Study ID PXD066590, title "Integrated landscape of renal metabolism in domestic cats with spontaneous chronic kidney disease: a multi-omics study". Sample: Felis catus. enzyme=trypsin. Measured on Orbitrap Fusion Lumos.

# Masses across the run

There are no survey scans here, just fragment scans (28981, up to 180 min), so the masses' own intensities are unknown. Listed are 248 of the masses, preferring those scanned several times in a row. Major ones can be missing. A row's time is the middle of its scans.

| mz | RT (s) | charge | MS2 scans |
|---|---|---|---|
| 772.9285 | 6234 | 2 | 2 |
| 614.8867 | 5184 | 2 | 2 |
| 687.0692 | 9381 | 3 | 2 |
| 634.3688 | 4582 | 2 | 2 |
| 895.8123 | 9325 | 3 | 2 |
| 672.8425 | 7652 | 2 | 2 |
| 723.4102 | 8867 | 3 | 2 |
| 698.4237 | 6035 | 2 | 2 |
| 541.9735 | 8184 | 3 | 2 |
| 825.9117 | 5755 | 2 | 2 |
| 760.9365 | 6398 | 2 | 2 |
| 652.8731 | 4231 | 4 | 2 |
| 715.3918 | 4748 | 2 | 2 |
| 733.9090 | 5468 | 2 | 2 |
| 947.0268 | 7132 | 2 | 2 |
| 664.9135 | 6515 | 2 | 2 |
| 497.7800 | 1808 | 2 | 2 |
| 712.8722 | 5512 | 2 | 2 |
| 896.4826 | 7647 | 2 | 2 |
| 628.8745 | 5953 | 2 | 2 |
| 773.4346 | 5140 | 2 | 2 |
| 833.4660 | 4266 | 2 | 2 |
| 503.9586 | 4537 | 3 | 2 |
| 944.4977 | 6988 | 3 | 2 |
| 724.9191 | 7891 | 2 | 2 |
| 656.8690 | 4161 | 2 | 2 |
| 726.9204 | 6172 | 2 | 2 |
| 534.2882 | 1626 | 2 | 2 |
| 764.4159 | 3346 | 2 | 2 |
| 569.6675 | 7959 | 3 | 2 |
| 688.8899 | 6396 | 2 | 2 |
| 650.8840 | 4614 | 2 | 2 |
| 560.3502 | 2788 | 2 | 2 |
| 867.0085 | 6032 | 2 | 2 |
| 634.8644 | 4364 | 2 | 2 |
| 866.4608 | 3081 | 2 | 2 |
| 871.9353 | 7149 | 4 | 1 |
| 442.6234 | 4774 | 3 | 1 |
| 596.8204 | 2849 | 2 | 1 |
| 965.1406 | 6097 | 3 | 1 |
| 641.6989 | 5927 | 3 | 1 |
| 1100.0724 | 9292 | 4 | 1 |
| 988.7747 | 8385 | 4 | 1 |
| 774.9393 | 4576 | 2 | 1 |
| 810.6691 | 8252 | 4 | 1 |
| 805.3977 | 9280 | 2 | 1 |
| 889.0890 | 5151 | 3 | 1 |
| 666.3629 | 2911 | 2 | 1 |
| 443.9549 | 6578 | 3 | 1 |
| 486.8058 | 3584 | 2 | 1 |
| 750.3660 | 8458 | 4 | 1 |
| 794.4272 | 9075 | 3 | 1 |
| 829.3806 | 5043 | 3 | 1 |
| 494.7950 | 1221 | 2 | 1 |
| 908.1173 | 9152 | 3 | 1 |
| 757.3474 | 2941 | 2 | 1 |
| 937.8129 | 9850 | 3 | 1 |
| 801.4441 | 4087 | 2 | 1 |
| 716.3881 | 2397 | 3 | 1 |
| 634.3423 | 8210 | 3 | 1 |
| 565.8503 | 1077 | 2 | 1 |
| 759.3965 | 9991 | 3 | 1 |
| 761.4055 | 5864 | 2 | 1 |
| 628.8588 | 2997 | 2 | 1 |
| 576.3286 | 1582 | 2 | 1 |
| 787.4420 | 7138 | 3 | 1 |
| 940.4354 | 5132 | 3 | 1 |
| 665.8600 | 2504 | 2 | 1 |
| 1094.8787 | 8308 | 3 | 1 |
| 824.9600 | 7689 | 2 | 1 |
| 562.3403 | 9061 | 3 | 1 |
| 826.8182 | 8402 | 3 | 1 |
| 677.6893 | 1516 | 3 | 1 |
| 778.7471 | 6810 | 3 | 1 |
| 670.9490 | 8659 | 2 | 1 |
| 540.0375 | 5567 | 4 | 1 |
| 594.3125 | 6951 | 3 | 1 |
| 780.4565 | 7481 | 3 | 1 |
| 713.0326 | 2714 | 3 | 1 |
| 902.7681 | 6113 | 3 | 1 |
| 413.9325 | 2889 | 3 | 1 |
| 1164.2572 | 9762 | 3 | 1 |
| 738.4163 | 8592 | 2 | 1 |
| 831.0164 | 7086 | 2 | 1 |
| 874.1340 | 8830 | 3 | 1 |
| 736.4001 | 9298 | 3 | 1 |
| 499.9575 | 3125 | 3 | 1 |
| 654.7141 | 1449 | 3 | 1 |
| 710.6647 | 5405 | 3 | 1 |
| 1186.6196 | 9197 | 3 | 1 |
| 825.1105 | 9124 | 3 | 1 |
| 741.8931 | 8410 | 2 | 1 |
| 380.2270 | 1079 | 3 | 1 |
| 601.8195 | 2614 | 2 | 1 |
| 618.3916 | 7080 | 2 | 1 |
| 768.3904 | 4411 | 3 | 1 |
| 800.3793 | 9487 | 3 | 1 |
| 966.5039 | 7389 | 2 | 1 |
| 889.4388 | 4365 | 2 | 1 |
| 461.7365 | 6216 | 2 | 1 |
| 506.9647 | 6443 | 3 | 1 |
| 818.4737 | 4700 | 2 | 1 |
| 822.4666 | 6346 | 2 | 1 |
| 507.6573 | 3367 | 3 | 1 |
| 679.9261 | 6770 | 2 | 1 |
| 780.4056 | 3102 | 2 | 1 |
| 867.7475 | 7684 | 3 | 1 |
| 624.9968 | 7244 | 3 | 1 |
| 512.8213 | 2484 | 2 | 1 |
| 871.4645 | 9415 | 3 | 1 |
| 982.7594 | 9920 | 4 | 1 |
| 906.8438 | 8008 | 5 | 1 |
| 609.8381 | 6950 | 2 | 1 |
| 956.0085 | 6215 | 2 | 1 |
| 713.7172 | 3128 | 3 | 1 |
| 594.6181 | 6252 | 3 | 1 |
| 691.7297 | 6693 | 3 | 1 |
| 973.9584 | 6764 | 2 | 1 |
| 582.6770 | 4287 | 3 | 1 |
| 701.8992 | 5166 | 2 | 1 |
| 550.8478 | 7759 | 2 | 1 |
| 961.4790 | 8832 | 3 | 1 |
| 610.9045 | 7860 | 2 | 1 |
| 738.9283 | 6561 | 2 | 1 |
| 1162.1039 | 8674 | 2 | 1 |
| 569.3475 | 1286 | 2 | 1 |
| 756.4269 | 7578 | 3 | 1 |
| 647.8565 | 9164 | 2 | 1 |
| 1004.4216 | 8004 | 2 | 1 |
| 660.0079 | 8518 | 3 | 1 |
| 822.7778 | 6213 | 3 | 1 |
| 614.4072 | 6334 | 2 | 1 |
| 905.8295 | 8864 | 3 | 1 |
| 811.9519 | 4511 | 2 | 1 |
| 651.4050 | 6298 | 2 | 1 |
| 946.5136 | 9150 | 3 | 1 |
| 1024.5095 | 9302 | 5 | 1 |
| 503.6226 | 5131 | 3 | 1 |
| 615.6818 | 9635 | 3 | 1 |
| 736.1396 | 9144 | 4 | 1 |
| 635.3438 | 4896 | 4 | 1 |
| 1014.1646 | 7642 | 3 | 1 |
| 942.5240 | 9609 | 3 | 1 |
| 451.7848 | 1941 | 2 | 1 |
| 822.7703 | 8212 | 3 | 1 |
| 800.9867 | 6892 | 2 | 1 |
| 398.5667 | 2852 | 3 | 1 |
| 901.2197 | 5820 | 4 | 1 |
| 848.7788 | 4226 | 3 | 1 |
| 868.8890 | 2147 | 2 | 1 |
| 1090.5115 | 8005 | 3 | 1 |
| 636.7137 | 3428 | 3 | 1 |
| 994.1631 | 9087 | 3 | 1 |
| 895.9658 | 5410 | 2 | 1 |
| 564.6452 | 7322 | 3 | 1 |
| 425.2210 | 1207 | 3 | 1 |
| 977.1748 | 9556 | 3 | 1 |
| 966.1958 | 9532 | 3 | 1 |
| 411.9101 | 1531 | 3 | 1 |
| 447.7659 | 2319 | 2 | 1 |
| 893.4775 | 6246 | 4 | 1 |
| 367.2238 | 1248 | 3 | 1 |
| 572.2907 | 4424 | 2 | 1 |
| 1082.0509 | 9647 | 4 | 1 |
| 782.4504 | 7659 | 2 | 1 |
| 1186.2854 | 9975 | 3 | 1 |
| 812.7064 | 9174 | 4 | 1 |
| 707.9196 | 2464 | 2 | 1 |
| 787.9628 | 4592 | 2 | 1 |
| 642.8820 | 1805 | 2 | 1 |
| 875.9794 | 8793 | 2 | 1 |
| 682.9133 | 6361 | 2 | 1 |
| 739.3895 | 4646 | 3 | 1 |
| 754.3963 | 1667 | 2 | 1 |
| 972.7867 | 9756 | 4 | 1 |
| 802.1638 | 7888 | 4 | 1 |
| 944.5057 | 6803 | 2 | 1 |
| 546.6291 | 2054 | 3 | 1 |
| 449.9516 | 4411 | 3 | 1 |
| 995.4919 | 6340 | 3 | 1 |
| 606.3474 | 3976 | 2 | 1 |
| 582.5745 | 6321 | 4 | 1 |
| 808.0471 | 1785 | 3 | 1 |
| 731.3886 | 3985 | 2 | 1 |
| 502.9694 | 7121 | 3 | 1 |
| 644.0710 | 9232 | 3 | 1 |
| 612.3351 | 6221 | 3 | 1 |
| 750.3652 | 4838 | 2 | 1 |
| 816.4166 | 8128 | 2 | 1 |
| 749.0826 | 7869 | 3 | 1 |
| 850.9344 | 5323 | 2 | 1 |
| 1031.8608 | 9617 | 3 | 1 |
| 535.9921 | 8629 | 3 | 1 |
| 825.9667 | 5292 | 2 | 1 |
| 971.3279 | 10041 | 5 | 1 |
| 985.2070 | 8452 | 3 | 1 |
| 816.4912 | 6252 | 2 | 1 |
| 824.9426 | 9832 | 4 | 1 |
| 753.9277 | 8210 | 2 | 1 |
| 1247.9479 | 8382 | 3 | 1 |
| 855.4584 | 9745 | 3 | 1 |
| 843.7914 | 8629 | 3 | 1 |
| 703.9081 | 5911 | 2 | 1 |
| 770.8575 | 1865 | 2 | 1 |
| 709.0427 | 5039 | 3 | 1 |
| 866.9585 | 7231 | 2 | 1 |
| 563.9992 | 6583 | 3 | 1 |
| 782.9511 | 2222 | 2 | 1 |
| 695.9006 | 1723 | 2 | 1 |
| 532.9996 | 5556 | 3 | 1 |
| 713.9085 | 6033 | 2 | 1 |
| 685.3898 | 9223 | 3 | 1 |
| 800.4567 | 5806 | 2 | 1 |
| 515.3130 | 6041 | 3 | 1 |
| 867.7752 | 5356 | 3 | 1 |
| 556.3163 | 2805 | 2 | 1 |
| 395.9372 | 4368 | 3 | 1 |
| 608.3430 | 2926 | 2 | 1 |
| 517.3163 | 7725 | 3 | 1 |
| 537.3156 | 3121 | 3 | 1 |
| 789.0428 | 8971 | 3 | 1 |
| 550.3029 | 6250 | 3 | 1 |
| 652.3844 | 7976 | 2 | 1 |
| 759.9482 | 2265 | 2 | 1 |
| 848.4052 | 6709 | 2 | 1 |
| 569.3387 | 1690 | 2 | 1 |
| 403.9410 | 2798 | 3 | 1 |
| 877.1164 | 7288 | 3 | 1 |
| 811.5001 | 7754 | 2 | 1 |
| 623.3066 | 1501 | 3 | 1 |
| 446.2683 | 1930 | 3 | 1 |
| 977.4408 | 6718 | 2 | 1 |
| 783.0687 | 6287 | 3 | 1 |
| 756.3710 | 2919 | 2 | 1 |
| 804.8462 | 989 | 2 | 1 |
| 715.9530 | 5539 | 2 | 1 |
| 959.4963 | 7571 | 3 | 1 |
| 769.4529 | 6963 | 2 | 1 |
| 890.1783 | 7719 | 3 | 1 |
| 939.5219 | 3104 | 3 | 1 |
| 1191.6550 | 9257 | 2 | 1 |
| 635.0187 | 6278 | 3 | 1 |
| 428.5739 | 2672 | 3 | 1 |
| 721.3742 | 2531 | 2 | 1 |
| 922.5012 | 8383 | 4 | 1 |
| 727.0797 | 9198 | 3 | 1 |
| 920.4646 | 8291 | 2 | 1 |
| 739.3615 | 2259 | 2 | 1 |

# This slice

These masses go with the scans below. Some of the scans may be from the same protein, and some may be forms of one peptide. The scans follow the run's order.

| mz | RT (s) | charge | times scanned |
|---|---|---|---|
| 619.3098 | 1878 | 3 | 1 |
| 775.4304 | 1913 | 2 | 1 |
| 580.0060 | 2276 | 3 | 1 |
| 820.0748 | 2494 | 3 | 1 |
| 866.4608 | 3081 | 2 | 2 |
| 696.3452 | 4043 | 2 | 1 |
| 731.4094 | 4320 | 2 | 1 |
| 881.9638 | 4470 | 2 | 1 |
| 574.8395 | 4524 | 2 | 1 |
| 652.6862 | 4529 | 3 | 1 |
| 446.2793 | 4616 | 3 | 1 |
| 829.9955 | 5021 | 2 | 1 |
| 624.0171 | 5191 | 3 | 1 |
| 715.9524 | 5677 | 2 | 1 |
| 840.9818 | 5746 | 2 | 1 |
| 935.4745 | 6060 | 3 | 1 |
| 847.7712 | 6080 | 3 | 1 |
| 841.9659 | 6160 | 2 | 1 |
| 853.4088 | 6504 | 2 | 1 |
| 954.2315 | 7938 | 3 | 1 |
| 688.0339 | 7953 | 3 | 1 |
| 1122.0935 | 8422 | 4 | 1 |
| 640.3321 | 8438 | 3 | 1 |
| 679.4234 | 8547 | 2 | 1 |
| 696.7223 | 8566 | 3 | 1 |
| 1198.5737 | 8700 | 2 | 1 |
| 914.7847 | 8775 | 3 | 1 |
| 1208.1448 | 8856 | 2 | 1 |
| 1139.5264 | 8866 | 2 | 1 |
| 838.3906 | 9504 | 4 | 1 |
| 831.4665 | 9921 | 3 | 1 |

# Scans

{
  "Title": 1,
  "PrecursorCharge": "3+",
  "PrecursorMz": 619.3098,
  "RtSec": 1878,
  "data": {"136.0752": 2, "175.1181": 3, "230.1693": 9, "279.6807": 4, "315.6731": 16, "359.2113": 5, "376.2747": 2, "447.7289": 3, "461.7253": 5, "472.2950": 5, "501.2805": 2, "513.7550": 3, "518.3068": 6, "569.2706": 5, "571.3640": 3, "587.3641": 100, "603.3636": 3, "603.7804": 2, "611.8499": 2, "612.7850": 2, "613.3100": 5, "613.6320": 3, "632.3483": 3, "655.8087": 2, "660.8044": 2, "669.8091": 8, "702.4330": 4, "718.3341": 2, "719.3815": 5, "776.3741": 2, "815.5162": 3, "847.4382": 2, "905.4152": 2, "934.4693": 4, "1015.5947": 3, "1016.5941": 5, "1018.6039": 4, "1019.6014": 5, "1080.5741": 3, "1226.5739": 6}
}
Explained peaks: 175.1181 [y1]; 518.3068 [y4]; 632.3483 [y5]; 719.3815 [y6]; 847.4382 [y7]; 934.4693 [y8]; 1226.5739 [y10]; 315.6731 [b3 2+]; 461.7253 [b5 2+]; 569.2706 [b7 2+]; 612.7850 [b8 2+]; 669.8091 [b9 2+]; 718.3341 [b10 2+]; 501.2805 [y4-NH3]; 776.3741 [b4-NH3]; 905.4152 [b5-NH3]; 603.7804 [b8-H2O 2+]; 660.8044 [b9-H2O 2+]; 613.6320 [precursor-NH3 3+]; 136.0752 [immonium Y]; 230.1693 [intact tag]
Leading candidate: (+229.16)-REDYESQSNPVFR, probability 0.99

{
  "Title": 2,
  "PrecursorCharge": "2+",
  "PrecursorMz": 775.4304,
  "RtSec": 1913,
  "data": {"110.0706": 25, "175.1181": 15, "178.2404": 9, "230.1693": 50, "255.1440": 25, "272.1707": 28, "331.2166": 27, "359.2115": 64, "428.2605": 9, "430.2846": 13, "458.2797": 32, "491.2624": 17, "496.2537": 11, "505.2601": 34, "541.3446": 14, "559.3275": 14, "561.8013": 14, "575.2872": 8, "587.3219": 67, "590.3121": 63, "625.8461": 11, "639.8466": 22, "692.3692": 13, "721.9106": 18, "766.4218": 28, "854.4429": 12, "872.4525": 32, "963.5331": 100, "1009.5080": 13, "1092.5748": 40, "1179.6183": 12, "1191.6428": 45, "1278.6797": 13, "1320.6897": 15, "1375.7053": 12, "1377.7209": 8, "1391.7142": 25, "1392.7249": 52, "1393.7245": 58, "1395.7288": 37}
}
Explained peaks: 175.1181 [y1]; 272.1707 [y2]; 428.2605 [y4]; 541.3446 [y5]; 963.5331 [y9]; 1092.5748 [y10]; 1191.6428 [y11]; 359.2115 [b1]; 458.2797 [b2]; 587.3219 [b3]; 872.4525 [b6]; 1009.5080 [b7]; 505.2601 [b7 2+]; 561.8013 [b8 2+]; 1179.6183 [b9]; 590.3121 [b9 2+]; 1278.6797 [b10]; 639.8466 [b10 2+]; 255.1440 [y2-NH3]; 854.4429 [b6-H2O]; 496.2537 [b7-H2O 2+]; 331.2166 [a1]; 430.2846 [a2]; 559.3275 [a3]; 766.4218 [precursor-H2O 2+]; 110.0706 [immonium H]; 230.1693 [intact tag]
Leading candidate: (+229.16)-EVEPTSHLGVPR, probability 0.99

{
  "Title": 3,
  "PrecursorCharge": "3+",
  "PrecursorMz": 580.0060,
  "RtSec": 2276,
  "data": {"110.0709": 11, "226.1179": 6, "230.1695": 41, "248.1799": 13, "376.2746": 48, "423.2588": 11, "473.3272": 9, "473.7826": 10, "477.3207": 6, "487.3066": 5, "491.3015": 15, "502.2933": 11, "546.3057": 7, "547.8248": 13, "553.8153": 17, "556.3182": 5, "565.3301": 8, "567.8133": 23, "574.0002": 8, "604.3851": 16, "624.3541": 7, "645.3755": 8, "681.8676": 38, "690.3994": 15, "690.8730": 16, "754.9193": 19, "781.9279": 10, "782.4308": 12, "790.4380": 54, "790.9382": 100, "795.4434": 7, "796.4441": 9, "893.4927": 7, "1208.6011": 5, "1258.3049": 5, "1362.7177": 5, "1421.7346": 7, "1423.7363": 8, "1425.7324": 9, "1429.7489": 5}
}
Explained peaks: 376.2746 [y1]; 491.3015 [y2]; 604.3851 [y3]; 893.4927 [y6]; 690.3994 [y8 2+]; 423.2588 [b3 2+]; 473.7826 [b4 2+]; 502.2933 [b5 2+]; 567.8133 [b6 2+]; 624.3541 [b7 2+]; 1362.7177 [b8]; 681.8676 [b8 2+]; 574.0002 [precursor-H2O 3+]; 645.3755 [internal K(+229.16)ETG]; 230.1695 [intact tag]
Leading candidate: (+229.16)-EK(+229.16)ETGMLDK(+229.16), probability 0.99

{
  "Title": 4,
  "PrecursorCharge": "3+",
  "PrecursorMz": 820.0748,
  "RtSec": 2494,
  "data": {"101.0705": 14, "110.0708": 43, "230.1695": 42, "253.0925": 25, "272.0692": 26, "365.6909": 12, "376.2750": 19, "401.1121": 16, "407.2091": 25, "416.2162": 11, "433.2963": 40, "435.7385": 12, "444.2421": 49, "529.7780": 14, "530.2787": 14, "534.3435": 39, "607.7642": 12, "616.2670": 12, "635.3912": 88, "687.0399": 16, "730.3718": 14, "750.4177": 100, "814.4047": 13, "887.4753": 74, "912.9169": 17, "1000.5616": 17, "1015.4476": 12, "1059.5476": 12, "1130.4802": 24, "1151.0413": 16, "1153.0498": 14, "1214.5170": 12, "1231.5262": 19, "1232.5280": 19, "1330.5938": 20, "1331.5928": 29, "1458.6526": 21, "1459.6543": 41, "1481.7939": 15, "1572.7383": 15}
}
Explained peaks: no ion series assigned
Leading candidate: none found

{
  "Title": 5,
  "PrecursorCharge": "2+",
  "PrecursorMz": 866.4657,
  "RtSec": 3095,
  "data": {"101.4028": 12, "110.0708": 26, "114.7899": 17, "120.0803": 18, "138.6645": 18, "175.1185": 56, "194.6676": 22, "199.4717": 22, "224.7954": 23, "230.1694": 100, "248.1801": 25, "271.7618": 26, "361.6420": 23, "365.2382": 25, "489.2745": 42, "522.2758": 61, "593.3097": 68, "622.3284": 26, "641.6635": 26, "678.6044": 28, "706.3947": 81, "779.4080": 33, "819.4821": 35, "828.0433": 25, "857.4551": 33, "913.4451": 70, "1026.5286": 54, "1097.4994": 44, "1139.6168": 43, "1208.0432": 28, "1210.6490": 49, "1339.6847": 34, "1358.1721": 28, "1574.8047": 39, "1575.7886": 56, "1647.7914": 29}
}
Explained peaks: 175.1185 [y1]; 489.2745 [y4]; 913.4451 [y8]; 1026.5286 [y9]; 1139.6168 [y10]; 1210.6490 [y11]; 1339.6847 [y12]; 522.2758 [b2]; 593.3097 [b3]; 706.3947 [b4]; 819.4821 [b5]; 622.3284 [b9 2+]; 779.4080 [b12 2+]; 365.2382 [a1]; 857.4551 [precursor-H2O 2+]; 110.0708 [immonium H]; 230.1694 [intact tag]
Leading candidate: (+229.16)-YEALIGTHESNIR, probability 0.99

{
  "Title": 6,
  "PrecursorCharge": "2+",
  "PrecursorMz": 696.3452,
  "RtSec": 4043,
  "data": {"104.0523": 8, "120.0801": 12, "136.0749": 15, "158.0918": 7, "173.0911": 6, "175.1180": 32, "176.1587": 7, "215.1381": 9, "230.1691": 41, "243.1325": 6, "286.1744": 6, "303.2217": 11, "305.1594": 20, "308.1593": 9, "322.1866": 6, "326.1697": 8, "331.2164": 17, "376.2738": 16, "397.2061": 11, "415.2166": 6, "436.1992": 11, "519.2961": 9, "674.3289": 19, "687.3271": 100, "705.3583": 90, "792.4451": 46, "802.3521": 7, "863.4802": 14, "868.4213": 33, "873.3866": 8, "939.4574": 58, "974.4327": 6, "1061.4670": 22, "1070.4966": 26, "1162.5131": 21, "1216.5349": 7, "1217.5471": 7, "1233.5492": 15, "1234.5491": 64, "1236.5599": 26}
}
Explained peaks: 175.1180 [y1]; 322.1866 [y2]; 687.3271 [y5]; 802.3521 [y6]; 873.3866 [y7]; 974.4327 [y8]; 1061.4670 [y9]; 331.2164 [b1]; 519.2961 [b3]; 705.3583 [b5]; 868.4213 [b6]; 939.4574 [b7]; 1070.4966 [b8]; 158.0918 [y1-NH3]; 305.1594 [y2-NH3]; 436.1992 [y3-NH3]; 303.2217 [a1]; 173.0911 [internal TA]; 104.0523 [immonium M]; 120.0801 [immonium F]; 136.0749 [immonium Y]; 230.1691 [intact tag]
Leading candidate: (+229.16)-TSTADYAMFR, probability 0.99

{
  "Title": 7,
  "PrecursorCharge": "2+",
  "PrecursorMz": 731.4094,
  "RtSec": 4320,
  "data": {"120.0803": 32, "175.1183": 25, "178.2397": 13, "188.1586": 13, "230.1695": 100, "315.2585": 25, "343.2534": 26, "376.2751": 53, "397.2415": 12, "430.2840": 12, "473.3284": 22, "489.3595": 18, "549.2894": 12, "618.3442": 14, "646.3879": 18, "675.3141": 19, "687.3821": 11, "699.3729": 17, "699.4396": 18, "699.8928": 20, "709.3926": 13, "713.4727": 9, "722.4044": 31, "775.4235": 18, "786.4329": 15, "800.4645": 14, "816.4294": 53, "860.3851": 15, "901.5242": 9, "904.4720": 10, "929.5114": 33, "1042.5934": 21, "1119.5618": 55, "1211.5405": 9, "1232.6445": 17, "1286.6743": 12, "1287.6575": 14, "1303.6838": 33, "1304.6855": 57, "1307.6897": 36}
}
Explained peaks: 175.1183 [y1]; 646.3879 [y6]; 775.4235 [y7]; 904.4720 [y8]; 1119.5618 [y10]; 343.2534 [b1]; 430.2840 [b2]; 687.3821 [b4]; 816.4294 [b5]; 929.5114 [b6]; 1042.5934 [b7]; 315.2585 [a1]; 722.4044 [precursor-H2O 2+]; 230.1695 [intact tag]
Leading candidate: (+229.16)-LSQEEILGSTR, probability 0.99

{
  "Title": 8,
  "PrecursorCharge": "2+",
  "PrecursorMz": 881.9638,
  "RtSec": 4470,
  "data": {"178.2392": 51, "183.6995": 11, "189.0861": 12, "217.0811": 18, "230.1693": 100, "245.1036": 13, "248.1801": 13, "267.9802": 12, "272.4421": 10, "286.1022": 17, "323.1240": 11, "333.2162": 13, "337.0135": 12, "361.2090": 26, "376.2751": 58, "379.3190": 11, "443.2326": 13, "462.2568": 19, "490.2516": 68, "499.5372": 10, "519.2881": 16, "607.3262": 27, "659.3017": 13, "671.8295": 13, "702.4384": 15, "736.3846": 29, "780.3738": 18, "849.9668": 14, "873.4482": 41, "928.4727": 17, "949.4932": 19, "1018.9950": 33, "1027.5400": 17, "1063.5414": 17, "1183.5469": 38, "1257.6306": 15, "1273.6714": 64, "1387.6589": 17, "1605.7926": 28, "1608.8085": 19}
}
Explained peaks: 376.2751 [y1]; 736.3846 [y4]; 949.4932 [y6]; 1063.5414 [y7]; 1273.6714 [y9]; 361.2090 [b1]; 490.2516 [b2]; 928.4727 [b6]; 1027.5400 [b7]; 1387.6589 [b10]; 333.2162 [a1]; 462.2568 [a2]; 873.4482 [precursor-NH3 2+]; 230.1693 [intact tag]
Leading candidate: (+229.16)-MEPLNNVC(+57.02)AEK(+229.16), probability 0.99

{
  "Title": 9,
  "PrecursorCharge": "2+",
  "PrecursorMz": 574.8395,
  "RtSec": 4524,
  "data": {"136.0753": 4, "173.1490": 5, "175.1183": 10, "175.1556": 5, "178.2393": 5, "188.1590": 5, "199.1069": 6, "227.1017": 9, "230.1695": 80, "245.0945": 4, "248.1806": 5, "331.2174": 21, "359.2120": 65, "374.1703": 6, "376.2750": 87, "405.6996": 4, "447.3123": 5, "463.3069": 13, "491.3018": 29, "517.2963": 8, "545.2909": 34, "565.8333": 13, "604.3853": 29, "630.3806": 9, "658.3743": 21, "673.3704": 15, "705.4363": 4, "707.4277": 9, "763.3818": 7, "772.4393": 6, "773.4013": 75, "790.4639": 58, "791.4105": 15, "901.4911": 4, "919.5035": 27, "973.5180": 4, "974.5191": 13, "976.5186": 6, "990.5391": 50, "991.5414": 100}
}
Explained peaks: no ion series assigned
Leading candidate: no reliable match

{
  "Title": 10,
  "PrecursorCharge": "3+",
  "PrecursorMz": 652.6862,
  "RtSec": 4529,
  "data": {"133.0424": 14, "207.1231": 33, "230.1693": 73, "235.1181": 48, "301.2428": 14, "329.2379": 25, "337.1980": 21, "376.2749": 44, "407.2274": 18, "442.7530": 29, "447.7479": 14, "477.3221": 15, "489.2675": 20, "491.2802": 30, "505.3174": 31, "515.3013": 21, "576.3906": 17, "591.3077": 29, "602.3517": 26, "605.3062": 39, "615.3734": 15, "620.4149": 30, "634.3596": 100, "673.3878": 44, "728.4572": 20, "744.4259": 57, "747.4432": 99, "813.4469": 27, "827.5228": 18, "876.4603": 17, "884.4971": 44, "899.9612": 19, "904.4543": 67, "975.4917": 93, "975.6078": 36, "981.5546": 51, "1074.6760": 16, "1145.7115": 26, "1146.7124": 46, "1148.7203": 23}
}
Explained peaks: 376.2749 [y1]; 505.3174 [y2]; 634.3596 [y3]; 747.4432 [y4]; 884.4971 [y5]; 442.7530 [y5 2+]; 981.5546 [y6]; 491.2802 [y6 2+]; 329.2379 [b1]; 489.2675 [b2]; 602.3517 [b3]; 673.3878 [b4]; 744.4259 [b5]; 904.4543 [b6]; 975.4917 [b7]; 605.3062 [b9 2+]; 301.2428 [a1]; 876.4603 [a6]; 207.1231 [internal PH-CO]; 235.1181 [internal PH]; 133.0424 [immonium C(cam)]; 230.1693 [intact tag]
Leading candidate: (+229.16)-VC(+57.02)LAAC(+57.02)APHLEEK(+229.16), probability 0.99

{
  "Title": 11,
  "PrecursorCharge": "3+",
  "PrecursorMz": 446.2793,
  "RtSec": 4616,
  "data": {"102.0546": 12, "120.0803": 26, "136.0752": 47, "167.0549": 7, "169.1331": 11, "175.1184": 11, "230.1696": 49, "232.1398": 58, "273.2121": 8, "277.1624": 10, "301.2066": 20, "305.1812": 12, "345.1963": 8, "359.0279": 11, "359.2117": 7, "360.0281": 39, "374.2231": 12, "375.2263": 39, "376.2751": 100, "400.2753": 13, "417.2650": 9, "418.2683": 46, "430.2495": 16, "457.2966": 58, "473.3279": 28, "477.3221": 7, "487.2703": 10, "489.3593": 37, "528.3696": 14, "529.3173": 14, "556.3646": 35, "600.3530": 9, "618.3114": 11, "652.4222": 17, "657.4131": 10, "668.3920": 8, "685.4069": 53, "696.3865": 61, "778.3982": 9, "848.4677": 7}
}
Explained peaks: 376.2751 [y1]; 489.3593 [y2]; 652.4222 [y3]; 301.2066 [b1]; 400.2753 [b2]; 457.2966 [b3]; 556.3646 [b4]; 685.4069 [b5]; 848.4677 [b6]; 273.2121 [a1]; 528.3696 [a4]; 657.4131 [a5]; 102.0546 [immonium E]; 136.0752 [immonium Y]; 230.1696 [intact tag]
Leading candidate: (+229.16)-AVGVEYIK(+229.16), probability 0.99

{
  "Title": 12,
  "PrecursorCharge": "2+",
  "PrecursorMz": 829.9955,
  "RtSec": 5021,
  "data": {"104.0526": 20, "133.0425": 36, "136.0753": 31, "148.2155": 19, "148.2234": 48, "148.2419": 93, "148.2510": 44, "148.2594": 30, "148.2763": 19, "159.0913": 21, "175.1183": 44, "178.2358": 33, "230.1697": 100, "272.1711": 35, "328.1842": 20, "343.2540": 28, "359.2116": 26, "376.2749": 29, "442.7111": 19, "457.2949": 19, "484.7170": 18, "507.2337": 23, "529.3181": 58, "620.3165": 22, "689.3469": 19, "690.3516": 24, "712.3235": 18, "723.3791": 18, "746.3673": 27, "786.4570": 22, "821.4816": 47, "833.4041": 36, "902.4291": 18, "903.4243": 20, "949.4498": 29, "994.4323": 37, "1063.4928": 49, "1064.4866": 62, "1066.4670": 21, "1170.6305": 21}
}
Explained peaks: 376.2749 [y1]; 343.2540 [b1]; 457.2949 [b2]; 786.4570 [b5]; 1170.6305 [b8]; 821.4816 [precursor-NH3 2+]; 230.1697 [intact tag]
Leading candidate: (+229.16)-LNSELQQQLK(+229.16), probability 0.90
Likely co-fragmented peptide: (+229.16)-EGIC(+57.02)GSC(+57.02)AMNINGGNTLAC(+57.02)TR (3+, m/z 829.05): 175.1183 [y1]; 507.2337 [y4]; 529.3181 [b3]; 620.3165 [y5]; 689.3469 [b4]; 746.3673 [b5]; 833.4041 [b6]; 949.4498 [y9]; 1063.4928 [y10]

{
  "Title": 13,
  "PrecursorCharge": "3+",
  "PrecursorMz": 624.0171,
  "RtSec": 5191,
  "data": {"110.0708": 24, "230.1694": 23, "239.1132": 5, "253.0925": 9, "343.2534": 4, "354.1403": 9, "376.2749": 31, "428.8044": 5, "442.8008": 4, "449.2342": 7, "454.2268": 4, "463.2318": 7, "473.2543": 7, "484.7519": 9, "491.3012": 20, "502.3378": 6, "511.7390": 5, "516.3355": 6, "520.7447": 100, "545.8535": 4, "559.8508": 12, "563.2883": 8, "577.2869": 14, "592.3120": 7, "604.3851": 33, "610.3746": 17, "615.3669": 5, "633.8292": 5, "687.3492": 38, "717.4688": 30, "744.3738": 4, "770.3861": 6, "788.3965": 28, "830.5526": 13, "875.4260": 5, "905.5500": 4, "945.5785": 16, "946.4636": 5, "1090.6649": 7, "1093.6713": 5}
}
Explained peaks: 376.2749 [y1]; 491.3012 [y2]; 604.3851 [y3]; 717.4688 [y4]; 830.5526 [y5]; 945.5785 [y6]; 473.2543 [b3]; 687.3492 [b5]; 788.3965 [b6]; 463.2318 [b7 2+]; 520.7447 [b8 2+]; 577.2869 [b9 2+]; 633.8292 [b10 2+]; 770.3861 [b6-H2O]; 454.2268 [b7-H2O 2+]; 511.7390 [b8-H2O 2+]; 239.1132 [internal TH]; 253.0925 [internal HD]; 354.1403 [internal DTH]; 110.0708 [immonium H]; 230.1694 [intact tag]
Leading candidate: (+229.16)-GGEVDTHDILLDK(+229.16), probability 0.99

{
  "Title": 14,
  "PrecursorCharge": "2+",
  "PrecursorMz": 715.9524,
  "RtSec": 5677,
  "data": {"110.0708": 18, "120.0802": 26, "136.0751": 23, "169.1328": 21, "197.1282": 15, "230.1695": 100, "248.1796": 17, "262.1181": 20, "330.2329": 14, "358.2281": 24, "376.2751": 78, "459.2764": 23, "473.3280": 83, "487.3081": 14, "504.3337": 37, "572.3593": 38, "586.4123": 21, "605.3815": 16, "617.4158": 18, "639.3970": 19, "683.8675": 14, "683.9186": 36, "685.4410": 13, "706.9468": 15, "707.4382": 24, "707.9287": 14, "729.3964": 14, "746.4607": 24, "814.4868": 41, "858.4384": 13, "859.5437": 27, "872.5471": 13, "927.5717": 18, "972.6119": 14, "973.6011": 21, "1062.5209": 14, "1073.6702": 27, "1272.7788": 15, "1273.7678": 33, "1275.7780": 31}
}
Explained peaks: 376.2751 [y1]; 504.3337 [y2]; 617.4158 [y3]; 746.4607 [y4]; 859.5437 [y5]; 1073.6702 [y7]; 358.2281 [b1]; 459.2764 [b2]; 572.3593 [b3]; 685.4410 [b4]; 814.4868 [b5]; 927.5717 [b6]; 487.3081 [y2-NH3]; 330.2329 [a1]; 706.9468 [precursor-H2O 2+]; 707.4382 [precursor-NH3 2+]; 230.1695 [intact tag]
Leading candidate: (+229.16)-QTLLEIQK(+229.16), probability 0.99

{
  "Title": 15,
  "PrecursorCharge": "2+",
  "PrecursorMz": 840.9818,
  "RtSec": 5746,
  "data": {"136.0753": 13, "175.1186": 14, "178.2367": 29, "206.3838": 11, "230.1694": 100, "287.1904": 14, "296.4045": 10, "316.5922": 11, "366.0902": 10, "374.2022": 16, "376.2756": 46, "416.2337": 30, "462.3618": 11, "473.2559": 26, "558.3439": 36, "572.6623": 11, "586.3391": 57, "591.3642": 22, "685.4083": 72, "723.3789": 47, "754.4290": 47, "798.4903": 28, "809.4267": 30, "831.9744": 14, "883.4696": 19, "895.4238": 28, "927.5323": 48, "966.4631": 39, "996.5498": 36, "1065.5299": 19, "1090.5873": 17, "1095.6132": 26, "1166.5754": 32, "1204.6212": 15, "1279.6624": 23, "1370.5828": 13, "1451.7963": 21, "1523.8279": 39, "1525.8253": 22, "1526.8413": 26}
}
Explained peaks: 376.2756 [y1]; 591.3642 [y3]; 754.4290 [y4]; 883.4696 [y5]; 996.5498 [y6]; 1095.6132 [y7]; 287.1904 [b1]; 416.2337 [b2]; 473.2559 [b3]; 586.3391 [b4]; 685.4083 [b5]; 798.4903 [b6]; 927.5323 [b7]; 1090.5873 [b8]; 558.3439 [a4]; 831.9744 [precursor-H2O 2+]; 136.0753 [immonium Y]; 230.1694 [intact tag]
Leading candidate: (+229.16)-GEGLVLEYNTK(+229.16), probability 0.99

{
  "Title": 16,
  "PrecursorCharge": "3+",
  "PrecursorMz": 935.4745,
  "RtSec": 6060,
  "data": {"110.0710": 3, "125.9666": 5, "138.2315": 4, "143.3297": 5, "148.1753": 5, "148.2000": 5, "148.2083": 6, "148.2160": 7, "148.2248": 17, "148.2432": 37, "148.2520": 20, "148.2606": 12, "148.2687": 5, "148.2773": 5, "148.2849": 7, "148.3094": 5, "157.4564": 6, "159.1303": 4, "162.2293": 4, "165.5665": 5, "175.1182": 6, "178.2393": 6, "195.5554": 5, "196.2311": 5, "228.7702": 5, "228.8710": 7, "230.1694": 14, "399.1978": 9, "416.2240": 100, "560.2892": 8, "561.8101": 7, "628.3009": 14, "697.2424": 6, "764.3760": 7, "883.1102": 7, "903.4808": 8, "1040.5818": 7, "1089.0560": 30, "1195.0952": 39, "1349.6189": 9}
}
Explained peaks: 175.1182 [y1]; 416.2240 [y4]; 628.3009 [y6]; 560.2892 [b3]; 764.3760 [b5]; 1349.6189 [b10]; 1089.0560 [b15 2+]; 1195.0952 [b17 2+]; 399.1978 [y4-NH3]; 230.1694 [intact tag]
Leading candidate: (+229.16)-TNN(+0.98)GFVQNEDILEK(+229.16)DPDPGSR, probability 0.80; else (+229.16)-TN(+0.98)NGFVQNEDILEK(+229.16)DPDPGSR, probability 0.10

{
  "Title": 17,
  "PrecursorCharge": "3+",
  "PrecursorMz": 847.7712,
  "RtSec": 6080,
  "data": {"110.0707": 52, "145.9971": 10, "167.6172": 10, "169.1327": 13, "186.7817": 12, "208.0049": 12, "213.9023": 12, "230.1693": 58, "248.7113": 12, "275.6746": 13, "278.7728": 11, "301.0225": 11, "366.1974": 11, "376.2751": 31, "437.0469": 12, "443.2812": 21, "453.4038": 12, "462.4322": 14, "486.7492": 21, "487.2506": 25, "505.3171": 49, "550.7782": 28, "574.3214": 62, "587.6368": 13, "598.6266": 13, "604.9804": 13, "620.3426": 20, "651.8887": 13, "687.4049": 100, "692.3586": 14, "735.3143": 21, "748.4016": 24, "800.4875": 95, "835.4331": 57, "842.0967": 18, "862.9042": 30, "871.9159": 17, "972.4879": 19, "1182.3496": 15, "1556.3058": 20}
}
Explained peaks: 376.2751 [y1]; 505.3171 [y2]; 620.3426 [y3]; 748.4016 [y4]; 835.4331 [y5]; 972.4879 [y6]; 486.7492 [y6 2+]; 550.7782 [y8 2+]; 443.2812 [b2]; 574.3214 [b3]; 687.4049 [b4]; 800.4875 [b5]; 862.9042 [y15-NH3 2+]; 842.0967 [precursor-NH3 3+]; 110.0707 [immonium H]; 230.1693 [intact tag]; 487.2506 [y6 2+ isotope]
Leading candidate: (+229.16)-NVMLLPVGSADDGAHSQN(+0.98)EK(+229.16), probability 0.99

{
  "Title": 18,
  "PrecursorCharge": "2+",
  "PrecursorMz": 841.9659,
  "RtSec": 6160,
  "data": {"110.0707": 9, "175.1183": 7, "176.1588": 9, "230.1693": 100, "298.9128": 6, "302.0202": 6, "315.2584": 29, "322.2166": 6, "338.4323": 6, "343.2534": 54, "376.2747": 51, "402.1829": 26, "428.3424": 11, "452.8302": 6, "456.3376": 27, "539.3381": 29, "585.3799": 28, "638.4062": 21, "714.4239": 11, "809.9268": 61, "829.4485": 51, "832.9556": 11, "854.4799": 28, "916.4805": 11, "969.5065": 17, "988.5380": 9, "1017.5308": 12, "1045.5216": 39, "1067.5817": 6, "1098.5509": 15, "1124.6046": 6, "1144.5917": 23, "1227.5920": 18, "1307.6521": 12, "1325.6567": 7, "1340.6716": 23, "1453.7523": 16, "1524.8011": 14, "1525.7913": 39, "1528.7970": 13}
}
Explained peaks: 376.2747 [y1]; 539.3381 [y2]; 638.4062 [y3]; 854.4799 [y5]; 969.5065 [y6]; 1098.5509 [y7]; 1227.5920 [y8]; 1340.6716 [y9]; 343.2534 [b1]; 456.3376 [b2]; 585.3799 [b3]; 714.4239 [b4]; 829.4485 [b5]; 916.4805 [b6]; 1045.5216 [b7]; 1144.5917 [b8]; 1307.6521 [b9]; 315.2584 [a1]; 428.3424 [a2]; 1017.5308 [a7]; 832.9556 [precursor-H2O 2+]; 230.1693 [intact tag]
Leading candidate: (+229.16)-LLEEDSEVYK(+229.16), probability 0.99

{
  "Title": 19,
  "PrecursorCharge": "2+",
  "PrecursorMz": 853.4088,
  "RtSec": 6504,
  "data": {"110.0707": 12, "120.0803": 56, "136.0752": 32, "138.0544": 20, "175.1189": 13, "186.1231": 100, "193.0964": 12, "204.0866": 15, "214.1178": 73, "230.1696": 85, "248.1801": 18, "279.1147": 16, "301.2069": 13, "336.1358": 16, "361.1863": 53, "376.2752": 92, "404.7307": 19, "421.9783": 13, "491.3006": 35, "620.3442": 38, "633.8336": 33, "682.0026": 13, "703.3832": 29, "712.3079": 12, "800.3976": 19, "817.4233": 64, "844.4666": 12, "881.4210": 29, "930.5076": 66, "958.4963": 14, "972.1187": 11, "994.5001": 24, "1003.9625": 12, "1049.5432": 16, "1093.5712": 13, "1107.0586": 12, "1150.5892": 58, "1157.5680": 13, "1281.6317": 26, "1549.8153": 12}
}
Explained peaks: 376.2752 [y1]; 491.3006 [y2]; 620.3442 [y3]; 881.4210 [y5]; 994.5001 [y6]; 1157.5680 [y7]; 214.1178 [b2]; 361.1863 [b3]; 712.3079 [b6]; 703.3832 [y4-CH4SO]; 817.4233 [y5-CH4SO]; 930.5076 [y6-CH4SO]; 1093.5712 [y7-CH4SO]; 1150.5892 [y8-CH4SO]; 1281.6317 [y9-CH4SO]; 186.1231 [a2]; 279.1147 [internal FM]; 336.1358 [internal FMG]; 120.0803 [immonium F]; 136.0752 [immonium Y]; 230.1696 [intact tag]
Leading candidate: NVFMGYLNM(+15.99)EDK(+229.16), probability 0.99

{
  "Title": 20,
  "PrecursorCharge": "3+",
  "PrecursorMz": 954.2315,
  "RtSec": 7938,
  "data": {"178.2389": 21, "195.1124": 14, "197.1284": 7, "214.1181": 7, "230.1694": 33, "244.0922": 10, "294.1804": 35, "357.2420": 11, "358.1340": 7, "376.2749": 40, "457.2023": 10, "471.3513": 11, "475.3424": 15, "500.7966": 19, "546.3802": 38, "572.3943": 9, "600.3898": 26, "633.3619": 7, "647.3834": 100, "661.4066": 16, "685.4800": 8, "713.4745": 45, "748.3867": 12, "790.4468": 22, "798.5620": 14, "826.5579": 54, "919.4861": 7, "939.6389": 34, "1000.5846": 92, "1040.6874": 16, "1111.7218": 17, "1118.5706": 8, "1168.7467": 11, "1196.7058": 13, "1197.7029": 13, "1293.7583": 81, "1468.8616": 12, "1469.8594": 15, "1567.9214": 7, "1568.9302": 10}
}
Explained peaks: 376.2749 [y1]; 475.3424 [y2]; 546.3802 [y3]; 661.4066 [y4]; 790.4468 [y5]; 1000.5846 [y7]; 500.7966 [y7 2+]; 1196.7058 [y9]; 1293.7583 [y10]; 647.3834 [y10 2+]; 471.3513 [b2]; 600.3898 [b3]; 713.4745 [b4]; 357.2420 [b4 2+]; 826.5579 [b5]; 939.6389 [b6]; 1040.6874 [b7]; 1111.7218 [b8]; 1168.7467 [b9]; 1468.8616 [b12]; 1567.9214 [b13]; 572.3943 [a3]; 685.4800 [a4]; 798.5620 [a5]; 195.1124 [internal PP]; 197.1284 [internal VP]; 214.1181 [internal NV]; 244.0922 [internal EN]; 294.1804 [internal VPP]; 358.1340 [internal GGEN]; 633.3619 [internal PPVPIE]; 230.1694 [intact tag]; 1197.7029 [y9 isotope]; 1469.8594 [b12 isotope]; 1568.9302 [b13 isotope]
Leading candidate: LK(+229.16)EIIITAGGENVPPVPIEDAVK(+229.16), probability 0.99

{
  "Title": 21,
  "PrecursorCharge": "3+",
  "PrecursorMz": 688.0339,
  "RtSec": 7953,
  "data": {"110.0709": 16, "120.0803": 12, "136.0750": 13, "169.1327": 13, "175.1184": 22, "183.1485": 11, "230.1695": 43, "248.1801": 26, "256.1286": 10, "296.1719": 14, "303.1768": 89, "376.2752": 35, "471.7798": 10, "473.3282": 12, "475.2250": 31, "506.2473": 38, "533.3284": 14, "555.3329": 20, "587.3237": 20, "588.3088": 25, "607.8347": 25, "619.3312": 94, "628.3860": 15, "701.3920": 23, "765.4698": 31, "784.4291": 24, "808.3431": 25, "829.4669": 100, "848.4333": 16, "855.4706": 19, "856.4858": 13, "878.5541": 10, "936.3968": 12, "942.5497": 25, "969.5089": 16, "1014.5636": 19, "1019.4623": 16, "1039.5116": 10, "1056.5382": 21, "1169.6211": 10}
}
Explained peaks: 175.1184 [y1]; 303.1768 [y2]; 475.2250 [y4]; 588.3088 [y5]; 701.3920 [y6]; 848.4333 [y7]; 506.2473 [b2]; 619.3312 [b3]; 829.4669 [b5]; 942.5497 [b6]; 784.4291 [y7-CH4SO]; 855.4706 [y8-CH4SO]; 969.5089 [y9-CH4SO]; 1056.5382 [y10-CH4SO]; 1169.6211 [y11-CH4SO]; 555.3329 [b3-CH4SO]; 765.4698 [b5-CH4SO]; 878.5541 [b6-CH4SO]; 230.1695 [intact tag]
Leading candidate: (+229.16)-M(+15.99)ELPIISNAM(+15.99)LIGDQR, probability 0.99

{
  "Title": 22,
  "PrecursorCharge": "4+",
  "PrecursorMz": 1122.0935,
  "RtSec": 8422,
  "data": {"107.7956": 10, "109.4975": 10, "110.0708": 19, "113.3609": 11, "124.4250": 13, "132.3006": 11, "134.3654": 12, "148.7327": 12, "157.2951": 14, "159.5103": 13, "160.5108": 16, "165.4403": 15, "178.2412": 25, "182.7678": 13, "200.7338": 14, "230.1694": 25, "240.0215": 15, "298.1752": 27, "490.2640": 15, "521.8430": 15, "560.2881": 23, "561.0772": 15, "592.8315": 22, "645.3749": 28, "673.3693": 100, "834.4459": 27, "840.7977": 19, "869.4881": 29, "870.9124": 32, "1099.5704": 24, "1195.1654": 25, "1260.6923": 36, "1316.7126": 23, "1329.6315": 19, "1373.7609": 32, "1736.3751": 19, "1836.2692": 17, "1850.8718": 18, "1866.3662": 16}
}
Explained peaks: 834.4459 [y5]; 1099.5704 [y8]; 1329.6315 [y10]; 870.9124 [y15 2+]; 560.2881 [b4]; 673.3693 [b5]; 869.4881 [b7]; 1316.7126 [b21 2+]; 645.3749 [a5]; 298.1752 [internal SIP]; 490.2640 [internal LTFQ]; 110.0708 [immonium H]; 230.1694 [intact tag]
Leading candidate: (+229.16)-EGGSIPVTLTFQEATGK(+229.16)NVMLLPVGSADDGAHSQNEK(+229.16), probability 0.60

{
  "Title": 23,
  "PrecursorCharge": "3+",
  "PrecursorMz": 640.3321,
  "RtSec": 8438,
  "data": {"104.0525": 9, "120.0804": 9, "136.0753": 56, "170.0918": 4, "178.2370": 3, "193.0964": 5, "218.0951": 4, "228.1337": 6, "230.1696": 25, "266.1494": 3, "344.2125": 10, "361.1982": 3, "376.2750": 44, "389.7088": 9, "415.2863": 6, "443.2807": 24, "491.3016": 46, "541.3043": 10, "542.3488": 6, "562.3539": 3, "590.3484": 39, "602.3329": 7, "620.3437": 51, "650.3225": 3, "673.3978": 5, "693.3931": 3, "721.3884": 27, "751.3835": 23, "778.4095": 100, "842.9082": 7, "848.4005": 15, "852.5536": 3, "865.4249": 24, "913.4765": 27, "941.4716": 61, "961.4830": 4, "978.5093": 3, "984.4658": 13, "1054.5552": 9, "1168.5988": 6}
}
Compared with scan 19, this peptide measures about 213.17 Da heavier. Recurring here: that scan's y1, y2 and y3.
Explained peaks: 376.2750 [y1]; 491.3016 [y2]; 620.3437 [y3]; 751.3835 [y4]; 865.4249 [y5]; 978.5093 [y6]; 344.2125 [b1]; 443.2807 [b2]; 590.3484 [b3]; 721.3884 [b4]; 778.4095 [b5]; 941.4716 [b6]; 1054.5552 [b7]; 1168.5988 [b8]; 602.3329 [y3-H2O]; 848.4005 [y5-NH3]; 961.4830 [y6-NH3]; 415.2863 [a2]; 562.3539 [a3]; 693.3931 [a4]; 913.4765 [a6]; 228.1337 [internal LN]; 104.0525 [immonium M]; 120.0804 [immonium F]; 136.0753 [immonium Y]; 230.1696 [intact tag]
Leading candidate: (+229.16)-NVFMGYLNMEDK(+229.16), probability 0.99

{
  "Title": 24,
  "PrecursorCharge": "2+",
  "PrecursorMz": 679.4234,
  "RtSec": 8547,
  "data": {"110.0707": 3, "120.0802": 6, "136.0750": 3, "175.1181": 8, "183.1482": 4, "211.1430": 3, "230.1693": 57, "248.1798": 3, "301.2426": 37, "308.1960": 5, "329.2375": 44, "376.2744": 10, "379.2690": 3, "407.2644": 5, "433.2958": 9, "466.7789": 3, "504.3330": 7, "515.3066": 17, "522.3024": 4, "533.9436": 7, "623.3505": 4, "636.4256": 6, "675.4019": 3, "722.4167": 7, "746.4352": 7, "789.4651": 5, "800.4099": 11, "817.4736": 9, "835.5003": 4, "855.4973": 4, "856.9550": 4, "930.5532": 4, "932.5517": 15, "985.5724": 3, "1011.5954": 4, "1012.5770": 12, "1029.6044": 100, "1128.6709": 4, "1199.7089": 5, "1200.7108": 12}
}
Explained peaks: 175.1181 [y1]; 522.3024 [y4]; 623.3505 [y5]; 722.4167 [y6]; 835.5003 [y7]; 932.5517 [y8]; 466.7789 [y8 2+]; 1029.6044 [y9]; 515.3066 [y9 2+]; 329.2375 [b1]; 636.4256 [b4]; 1011.5954 [y9-H2O]; 1012.5770 [y9-NH3]; 301.2426 [a1]; 183.1482 [internal PL-CO]; 211.1430 [internal PL]; 308.1960 [internal PPL]; 407.2644 [internal PPLV]; 120.0802 [immonium F]; 230.1693 [intact tag]
Leading candidate: (+229.16)-VPPLVTSFIR, probability 0.99

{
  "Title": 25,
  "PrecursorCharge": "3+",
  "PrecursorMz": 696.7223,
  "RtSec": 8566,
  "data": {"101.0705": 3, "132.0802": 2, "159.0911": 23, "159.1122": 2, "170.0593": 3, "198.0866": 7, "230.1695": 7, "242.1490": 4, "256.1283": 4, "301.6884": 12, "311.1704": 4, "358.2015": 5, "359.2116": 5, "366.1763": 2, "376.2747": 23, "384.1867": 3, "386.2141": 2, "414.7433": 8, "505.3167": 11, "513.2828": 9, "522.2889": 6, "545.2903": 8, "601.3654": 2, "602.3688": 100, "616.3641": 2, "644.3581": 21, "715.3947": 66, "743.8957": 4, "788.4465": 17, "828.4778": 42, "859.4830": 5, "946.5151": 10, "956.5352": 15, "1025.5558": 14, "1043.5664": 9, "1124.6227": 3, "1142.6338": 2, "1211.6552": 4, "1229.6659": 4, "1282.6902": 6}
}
Explained peaks: 376.2747 [y1]; 505.3167 [y2]; 602.3688 [y3]; 301.6884 [y3 2+]; 788.4465 [y4]; 859.4830 [y5]; 946.5151 [y6]; 359.2116 [b1]; 545.2903 [b2]; 644.3581 [b3]; 715.3947 [b4]; 828.4778 [b5]; 956.5352 [b6]; 1043.5664 [b7]; 1142.6338 [b8]; 1229.6659 [b9]; 386.2141 [y4-NH3 2+]; 1025.5558 [b7-H2O]; 1124.6227 [b8-H2O]; 1211.6552 [b9-H2O]; 1282.6902 [b10-H2O]; 616.3641 [a3]; 242.1490 [internal IQ]; 101.0705 [immonium Q]; 159.0911 [immonium W]; 230.1695 [intact tag]
Leading candidate: (+229.16)-EWVAIQSVSAWPEK(+229.16), probability 0.99

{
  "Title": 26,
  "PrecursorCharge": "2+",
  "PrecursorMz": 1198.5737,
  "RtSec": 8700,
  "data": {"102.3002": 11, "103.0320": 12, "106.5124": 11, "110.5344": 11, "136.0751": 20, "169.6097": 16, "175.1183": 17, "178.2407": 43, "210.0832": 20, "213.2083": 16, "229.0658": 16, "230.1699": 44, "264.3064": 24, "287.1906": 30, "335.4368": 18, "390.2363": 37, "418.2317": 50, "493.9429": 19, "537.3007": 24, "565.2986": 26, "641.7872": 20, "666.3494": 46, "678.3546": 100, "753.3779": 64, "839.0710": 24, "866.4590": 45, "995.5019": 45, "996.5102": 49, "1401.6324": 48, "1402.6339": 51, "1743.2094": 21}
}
Explained peaks: 175.1183 [y1]; 678.3546 [y6]; 1401.6324 [y12]; 287.1906 [b1]; 418.2317 [b2]; 565.2986 [b3]; 666.3494 [b4]; 753.3779 [b5]; 866.4590 [b6]; 995.5019 [b7]; 390.2363 [a2]; 537.3007 [a3]; 136.0751 [immonium Y]; 230.1699 [intact tag]; 996.5102 [b7 isotope]; 1402.6339 [y12 isotope]
Leading candidate: (+229.16)-GMFTSIEPGYYQDGEFGIR, probability 0.99

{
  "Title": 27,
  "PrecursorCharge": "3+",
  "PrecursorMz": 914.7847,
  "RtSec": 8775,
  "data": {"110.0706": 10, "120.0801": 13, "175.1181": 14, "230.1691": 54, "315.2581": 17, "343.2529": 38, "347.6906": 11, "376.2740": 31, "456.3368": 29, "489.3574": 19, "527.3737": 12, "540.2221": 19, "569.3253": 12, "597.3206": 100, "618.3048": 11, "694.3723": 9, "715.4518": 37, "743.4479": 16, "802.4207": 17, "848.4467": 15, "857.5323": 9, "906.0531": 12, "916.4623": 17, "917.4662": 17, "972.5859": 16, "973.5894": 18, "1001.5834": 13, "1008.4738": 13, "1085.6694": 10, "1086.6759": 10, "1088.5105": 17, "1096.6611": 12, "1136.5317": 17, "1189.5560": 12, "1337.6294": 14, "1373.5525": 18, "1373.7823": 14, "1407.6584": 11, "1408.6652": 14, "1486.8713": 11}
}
Explained peaks: 175.1181 [y1]; 802.4207 [y8]; 916.4623 [y9]; 1088.5105 [y11]; 1189.5560 [y12]; 1407.6584 [y14]; 597.3206 [b3]; 694.3723 [b4]; 848.4467 [b6]; 1008.4738 [b7]; 1136.5317 [b8]; 569.3253 [a3]; 540.2221 [internal PPGC(+57.02)Q]; 120.0801 [immonium F]; 230.1691 [intact tag]; 917.4662 [y9 isotope]; 1408.6652 [y14 isotope]
Leading candidate: (+229.16)-YGFPPGC(+57.02)QVVAFTGDNPASLAGMR via the M+1 peak, probability 0.90

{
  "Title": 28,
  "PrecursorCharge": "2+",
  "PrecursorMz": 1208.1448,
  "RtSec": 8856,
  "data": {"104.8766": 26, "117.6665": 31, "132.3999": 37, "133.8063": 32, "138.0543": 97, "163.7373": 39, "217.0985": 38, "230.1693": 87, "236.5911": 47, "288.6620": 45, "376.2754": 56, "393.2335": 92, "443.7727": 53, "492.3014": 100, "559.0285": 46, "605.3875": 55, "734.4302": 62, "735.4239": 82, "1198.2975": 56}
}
Explained peaks: 376.2754 [y1]; 393.2335 [b1]; 492.3014 [b2]; 605.3875 [b3]; 734.4302 [b4]; 230.1693 [intact tag]
Leading candidate: (+229.16)-YVLEPEISFTPDNSFAK(+229.16), probability 0.90

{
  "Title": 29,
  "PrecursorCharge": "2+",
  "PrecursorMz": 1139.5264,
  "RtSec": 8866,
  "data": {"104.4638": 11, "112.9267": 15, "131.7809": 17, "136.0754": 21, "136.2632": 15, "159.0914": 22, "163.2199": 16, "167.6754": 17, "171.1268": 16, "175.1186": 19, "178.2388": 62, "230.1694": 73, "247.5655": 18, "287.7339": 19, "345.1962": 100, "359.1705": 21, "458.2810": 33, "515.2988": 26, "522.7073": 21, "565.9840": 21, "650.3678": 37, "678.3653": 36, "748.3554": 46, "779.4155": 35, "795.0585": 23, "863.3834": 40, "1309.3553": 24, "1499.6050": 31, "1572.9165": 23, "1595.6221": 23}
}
Explained peaks: 175.1186 [y1]; 748.3554 [y6]; 863.3834 [y7]; 345.1962 [b1]; 458.2810 [b2]; 515.2988 [b3]; 678.3653 [b4]; 779.4155 [b5]; 650.3678 [a4]; 136.0754 [immonium Y]; 159.0914 [immonium W]; 230.1694 [intact tag]
Leading candidate: (+229.16)-DLGYTYLNMDDC(+57.02)WIGGR, probability 0.99

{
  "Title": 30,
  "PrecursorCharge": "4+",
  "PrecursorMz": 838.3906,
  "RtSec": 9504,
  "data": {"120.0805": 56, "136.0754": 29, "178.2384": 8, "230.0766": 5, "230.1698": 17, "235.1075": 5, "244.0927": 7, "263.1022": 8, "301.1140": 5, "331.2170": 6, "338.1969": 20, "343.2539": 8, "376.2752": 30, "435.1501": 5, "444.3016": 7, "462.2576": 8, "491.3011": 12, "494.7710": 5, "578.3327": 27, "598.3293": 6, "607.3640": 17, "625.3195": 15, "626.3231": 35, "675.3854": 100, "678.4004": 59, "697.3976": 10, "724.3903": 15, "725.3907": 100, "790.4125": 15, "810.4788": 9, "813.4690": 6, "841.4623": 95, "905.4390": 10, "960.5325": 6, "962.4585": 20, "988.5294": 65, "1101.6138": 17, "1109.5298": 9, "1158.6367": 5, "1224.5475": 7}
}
Explained peaks: 376.2752 [y1]; 491.3011 [y2]; 578.3327 [y3]; 675.3854 [y4]; 338.1969 [y4 2+]; 790.4125 [y5]; 905.4390 [y6]; 962.4585 [y7]; 1109.5298 [y8]; 1224.5475 [y9]; 343.2539 [b1]; 444.3016 [b2]; 607.3640 [b3]; 678.4004 [b4]; 841.4623 [b5]; 988.5294 [b6]; 1101.6138 [b7]; 1158.6367 [b8]; 813.4690 [a5]; 960.5325 [a6]; 230.0766 [internal GGD]; 235.1075 [internal YA]; 244.0927 [internal GDA]; 263.1022 [internal FD]; 301.1140 [internal GGDA]; 435.1501 [internal DFGD]; 120.0805 [immonium F]; 136.0754 [immonium Y]; 230.1698 [intact tag]
Leading candidate: (+229.16)-LTYAYFIGGDAGDAFDGYDFGDDPSDK(+229.16), probability 0.99

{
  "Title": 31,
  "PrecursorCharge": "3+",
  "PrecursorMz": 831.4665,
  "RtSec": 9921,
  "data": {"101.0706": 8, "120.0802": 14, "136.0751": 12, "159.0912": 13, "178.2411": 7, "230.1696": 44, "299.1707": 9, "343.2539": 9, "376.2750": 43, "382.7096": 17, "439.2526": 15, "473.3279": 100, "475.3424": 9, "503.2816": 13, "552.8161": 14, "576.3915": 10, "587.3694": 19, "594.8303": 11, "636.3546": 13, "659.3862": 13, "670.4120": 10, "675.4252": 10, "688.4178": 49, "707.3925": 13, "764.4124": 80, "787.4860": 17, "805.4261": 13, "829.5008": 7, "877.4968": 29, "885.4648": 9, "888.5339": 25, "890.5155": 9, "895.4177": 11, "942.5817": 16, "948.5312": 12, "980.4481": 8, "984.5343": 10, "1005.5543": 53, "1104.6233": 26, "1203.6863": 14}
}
Explained peaks: no ion series assigned
Leading candidate: unidentified

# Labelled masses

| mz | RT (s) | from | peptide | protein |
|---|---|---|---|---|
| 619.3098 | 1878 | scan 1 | (+229.16)-REDYESQSNPVFR | CLCC1 |
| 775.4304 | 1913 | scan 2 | (+229.16)-EVEPTSHLGVPR | ACSBG1 |
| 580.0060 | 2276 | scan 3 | (+229.16)-EK(+229.16)ETGMLDK(+229.16) | UGGT1 |
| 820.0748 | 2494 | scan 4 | unknown | - |
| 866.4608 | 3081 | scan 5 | (+229.16)-YEALIGTHESNIR | FGG |
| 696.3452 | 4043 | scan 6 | (+229.16)-TSTADYAMFR | FGG |
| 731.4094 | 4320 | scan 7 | (+229.16)-LSQEEILGSTR | KLC4 |
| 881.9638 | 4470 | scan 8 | (+229.16)-MEPLNNVC(+57.02)AEK(+229.16) | CLCC1 |
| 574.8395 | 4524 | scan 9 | unknown | - |
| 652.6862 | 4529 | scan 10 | (+229.16)-VC(+57.02)LAAC(+57.02)APHLEEK(+229.16) | XYLB |
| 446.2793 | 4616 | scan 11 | (+229.16)-AVGVEYIK(+229.16) | CHDH |
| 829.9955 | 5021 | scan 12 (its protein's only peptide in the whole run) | (+229.16)-LNSELQQQLK(+229.16) | REPS1 (rests on one peptide) |
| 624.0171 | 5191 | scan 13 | (+229.16)-GGEVDTHDILLDK(+229.16) | SLC3A1 |
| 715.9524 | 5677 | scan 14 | (+229.16)-QTLLEIQK(+229.16) | CLCC1 |
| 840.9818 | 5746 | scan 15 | (+229.16)-GEGLVLEYNTK(+229.16) | SLC3A1 |
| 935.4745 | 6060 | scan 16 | (+229.16)-TNN(+0.98)GFVQNEDILEK(+229.16)DPDPGSR (site uncertain) | SLC3A1 |
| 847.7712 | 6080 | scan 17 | (+229.16)-NVMLLPVGSADDGAHSQN(+0.98)EK(+229.16) | CNDP2 |
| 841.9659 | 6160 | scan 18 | (+229.16)-LLEEDSEVYK(+229.16) | PDZ and LIM domain protein 2 (A0ABI8A1V2) |
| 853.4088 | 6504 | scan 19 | NVFMGYLNM(+15.99)EDK(+229.16) | ACSBG1 |
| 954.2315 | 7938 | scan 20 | LK(+229.16)EIIITAGGENVPPVPIEDAVK(+229.16) | ACSBG1 |
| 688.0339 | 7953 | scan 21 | (+229.16)-M(+15.99)ELPIISNAM(+15.99)LIGDQR | ACSBG1 |
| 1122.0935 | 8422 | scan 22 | (+229.16)-EGGSIPVTLTFQEATGK(+229.16)NVMLLPVGSADDGAHSQNEK(+229.16) (uncertain) | CNDP2, if the peptide is right |
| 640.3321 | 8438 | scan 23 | (+229.16)-NVFMGYLNMEDK(+229.16) | ACSBG1 |
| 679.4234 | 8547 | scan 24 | (+229.16)-VPPLVTSFIR | GSTO1 |
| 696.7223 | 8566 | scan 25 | (+229.16)-EWVAIQSVSAWPEK(+229.16) | CNDP2 |
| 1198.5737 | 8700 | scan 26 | (+229.16)-GMFTSIEPGYYQDGEFGIR | XPNPEP2 |
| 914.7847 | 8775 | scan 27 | (+229.16)-YGFPPGC(+57.02)QVVAFTGDNPASLAGMR via the M+1 peak | XYLB |
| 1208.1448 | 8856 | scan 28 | (+229.16)-YVLEPEISFTPDNSFAK(+229.16) | UGGT1 |
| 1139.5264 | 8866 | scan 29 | (+229.16)-DLGYTYLNMDDC(+57.02)WIGGR | NAGA |
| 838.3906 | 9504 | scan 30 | (+229.16)-LTYAYFIGGDAGDAFDGYDFGDDPSDK(+229.16) | FGG |
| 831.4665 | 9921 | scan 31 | unknown | - |

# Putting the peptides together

- Scans 1, 8 and 14: 3 peptides of Chloride channel CLIC-like protein 1 (CLCC1, A0ABI7ZH99). These scans cover residues 86-98, 132-139 and 247-257 of its 546 residues.
- Scans 2, 19, 20, 21 and 23: 4 peptides of Long-chain-fatty-acid--CoA ligase ACSBG1 (ACSBG1, A0ABI7Z3X1). These scans cover residues 434-445, 592-603 and 634-672 of its 792 residues.
- Scans 3 and 28: 2 peptides of UDP-glucose glycoprotein glucosyltransferase 1 (UGGT1, A0ABI7YAP5). These scans cover residues 1039-1055 and 1531-1539 of its 1556 residues.
- Scans 5, 6 and 30: 3 peptides of Fibrinogen C-terminal domain-containing protein (FGG, A0ABI7YZQ5). These scans cover residues 122-134, 294-303 and 313-339 of its 448 residues.
- Scans 10 and 27: 2 peptides of Xylulose kinase (XYLB, A0ABI7WP69). These scans cover residues 232-244 and 266-289 of its 553 residues.
- Scans 13, 15 and 16: 3 peptides of Glycosyl hydrolase family 13 catalytic domain-containing protein (SLC3A1, A0ABI7XXP2). These scans cover residues 20-40 and 626-649 of its 681 residues.
- Scans 17 and 25: 2 peptides of Cytosolic non-specific dipeptidase (CNDP2, A0ABI7X4T6). These scans cover residues 24-37 and 431-450 of its 475 residues. Scan 22 may belong here too.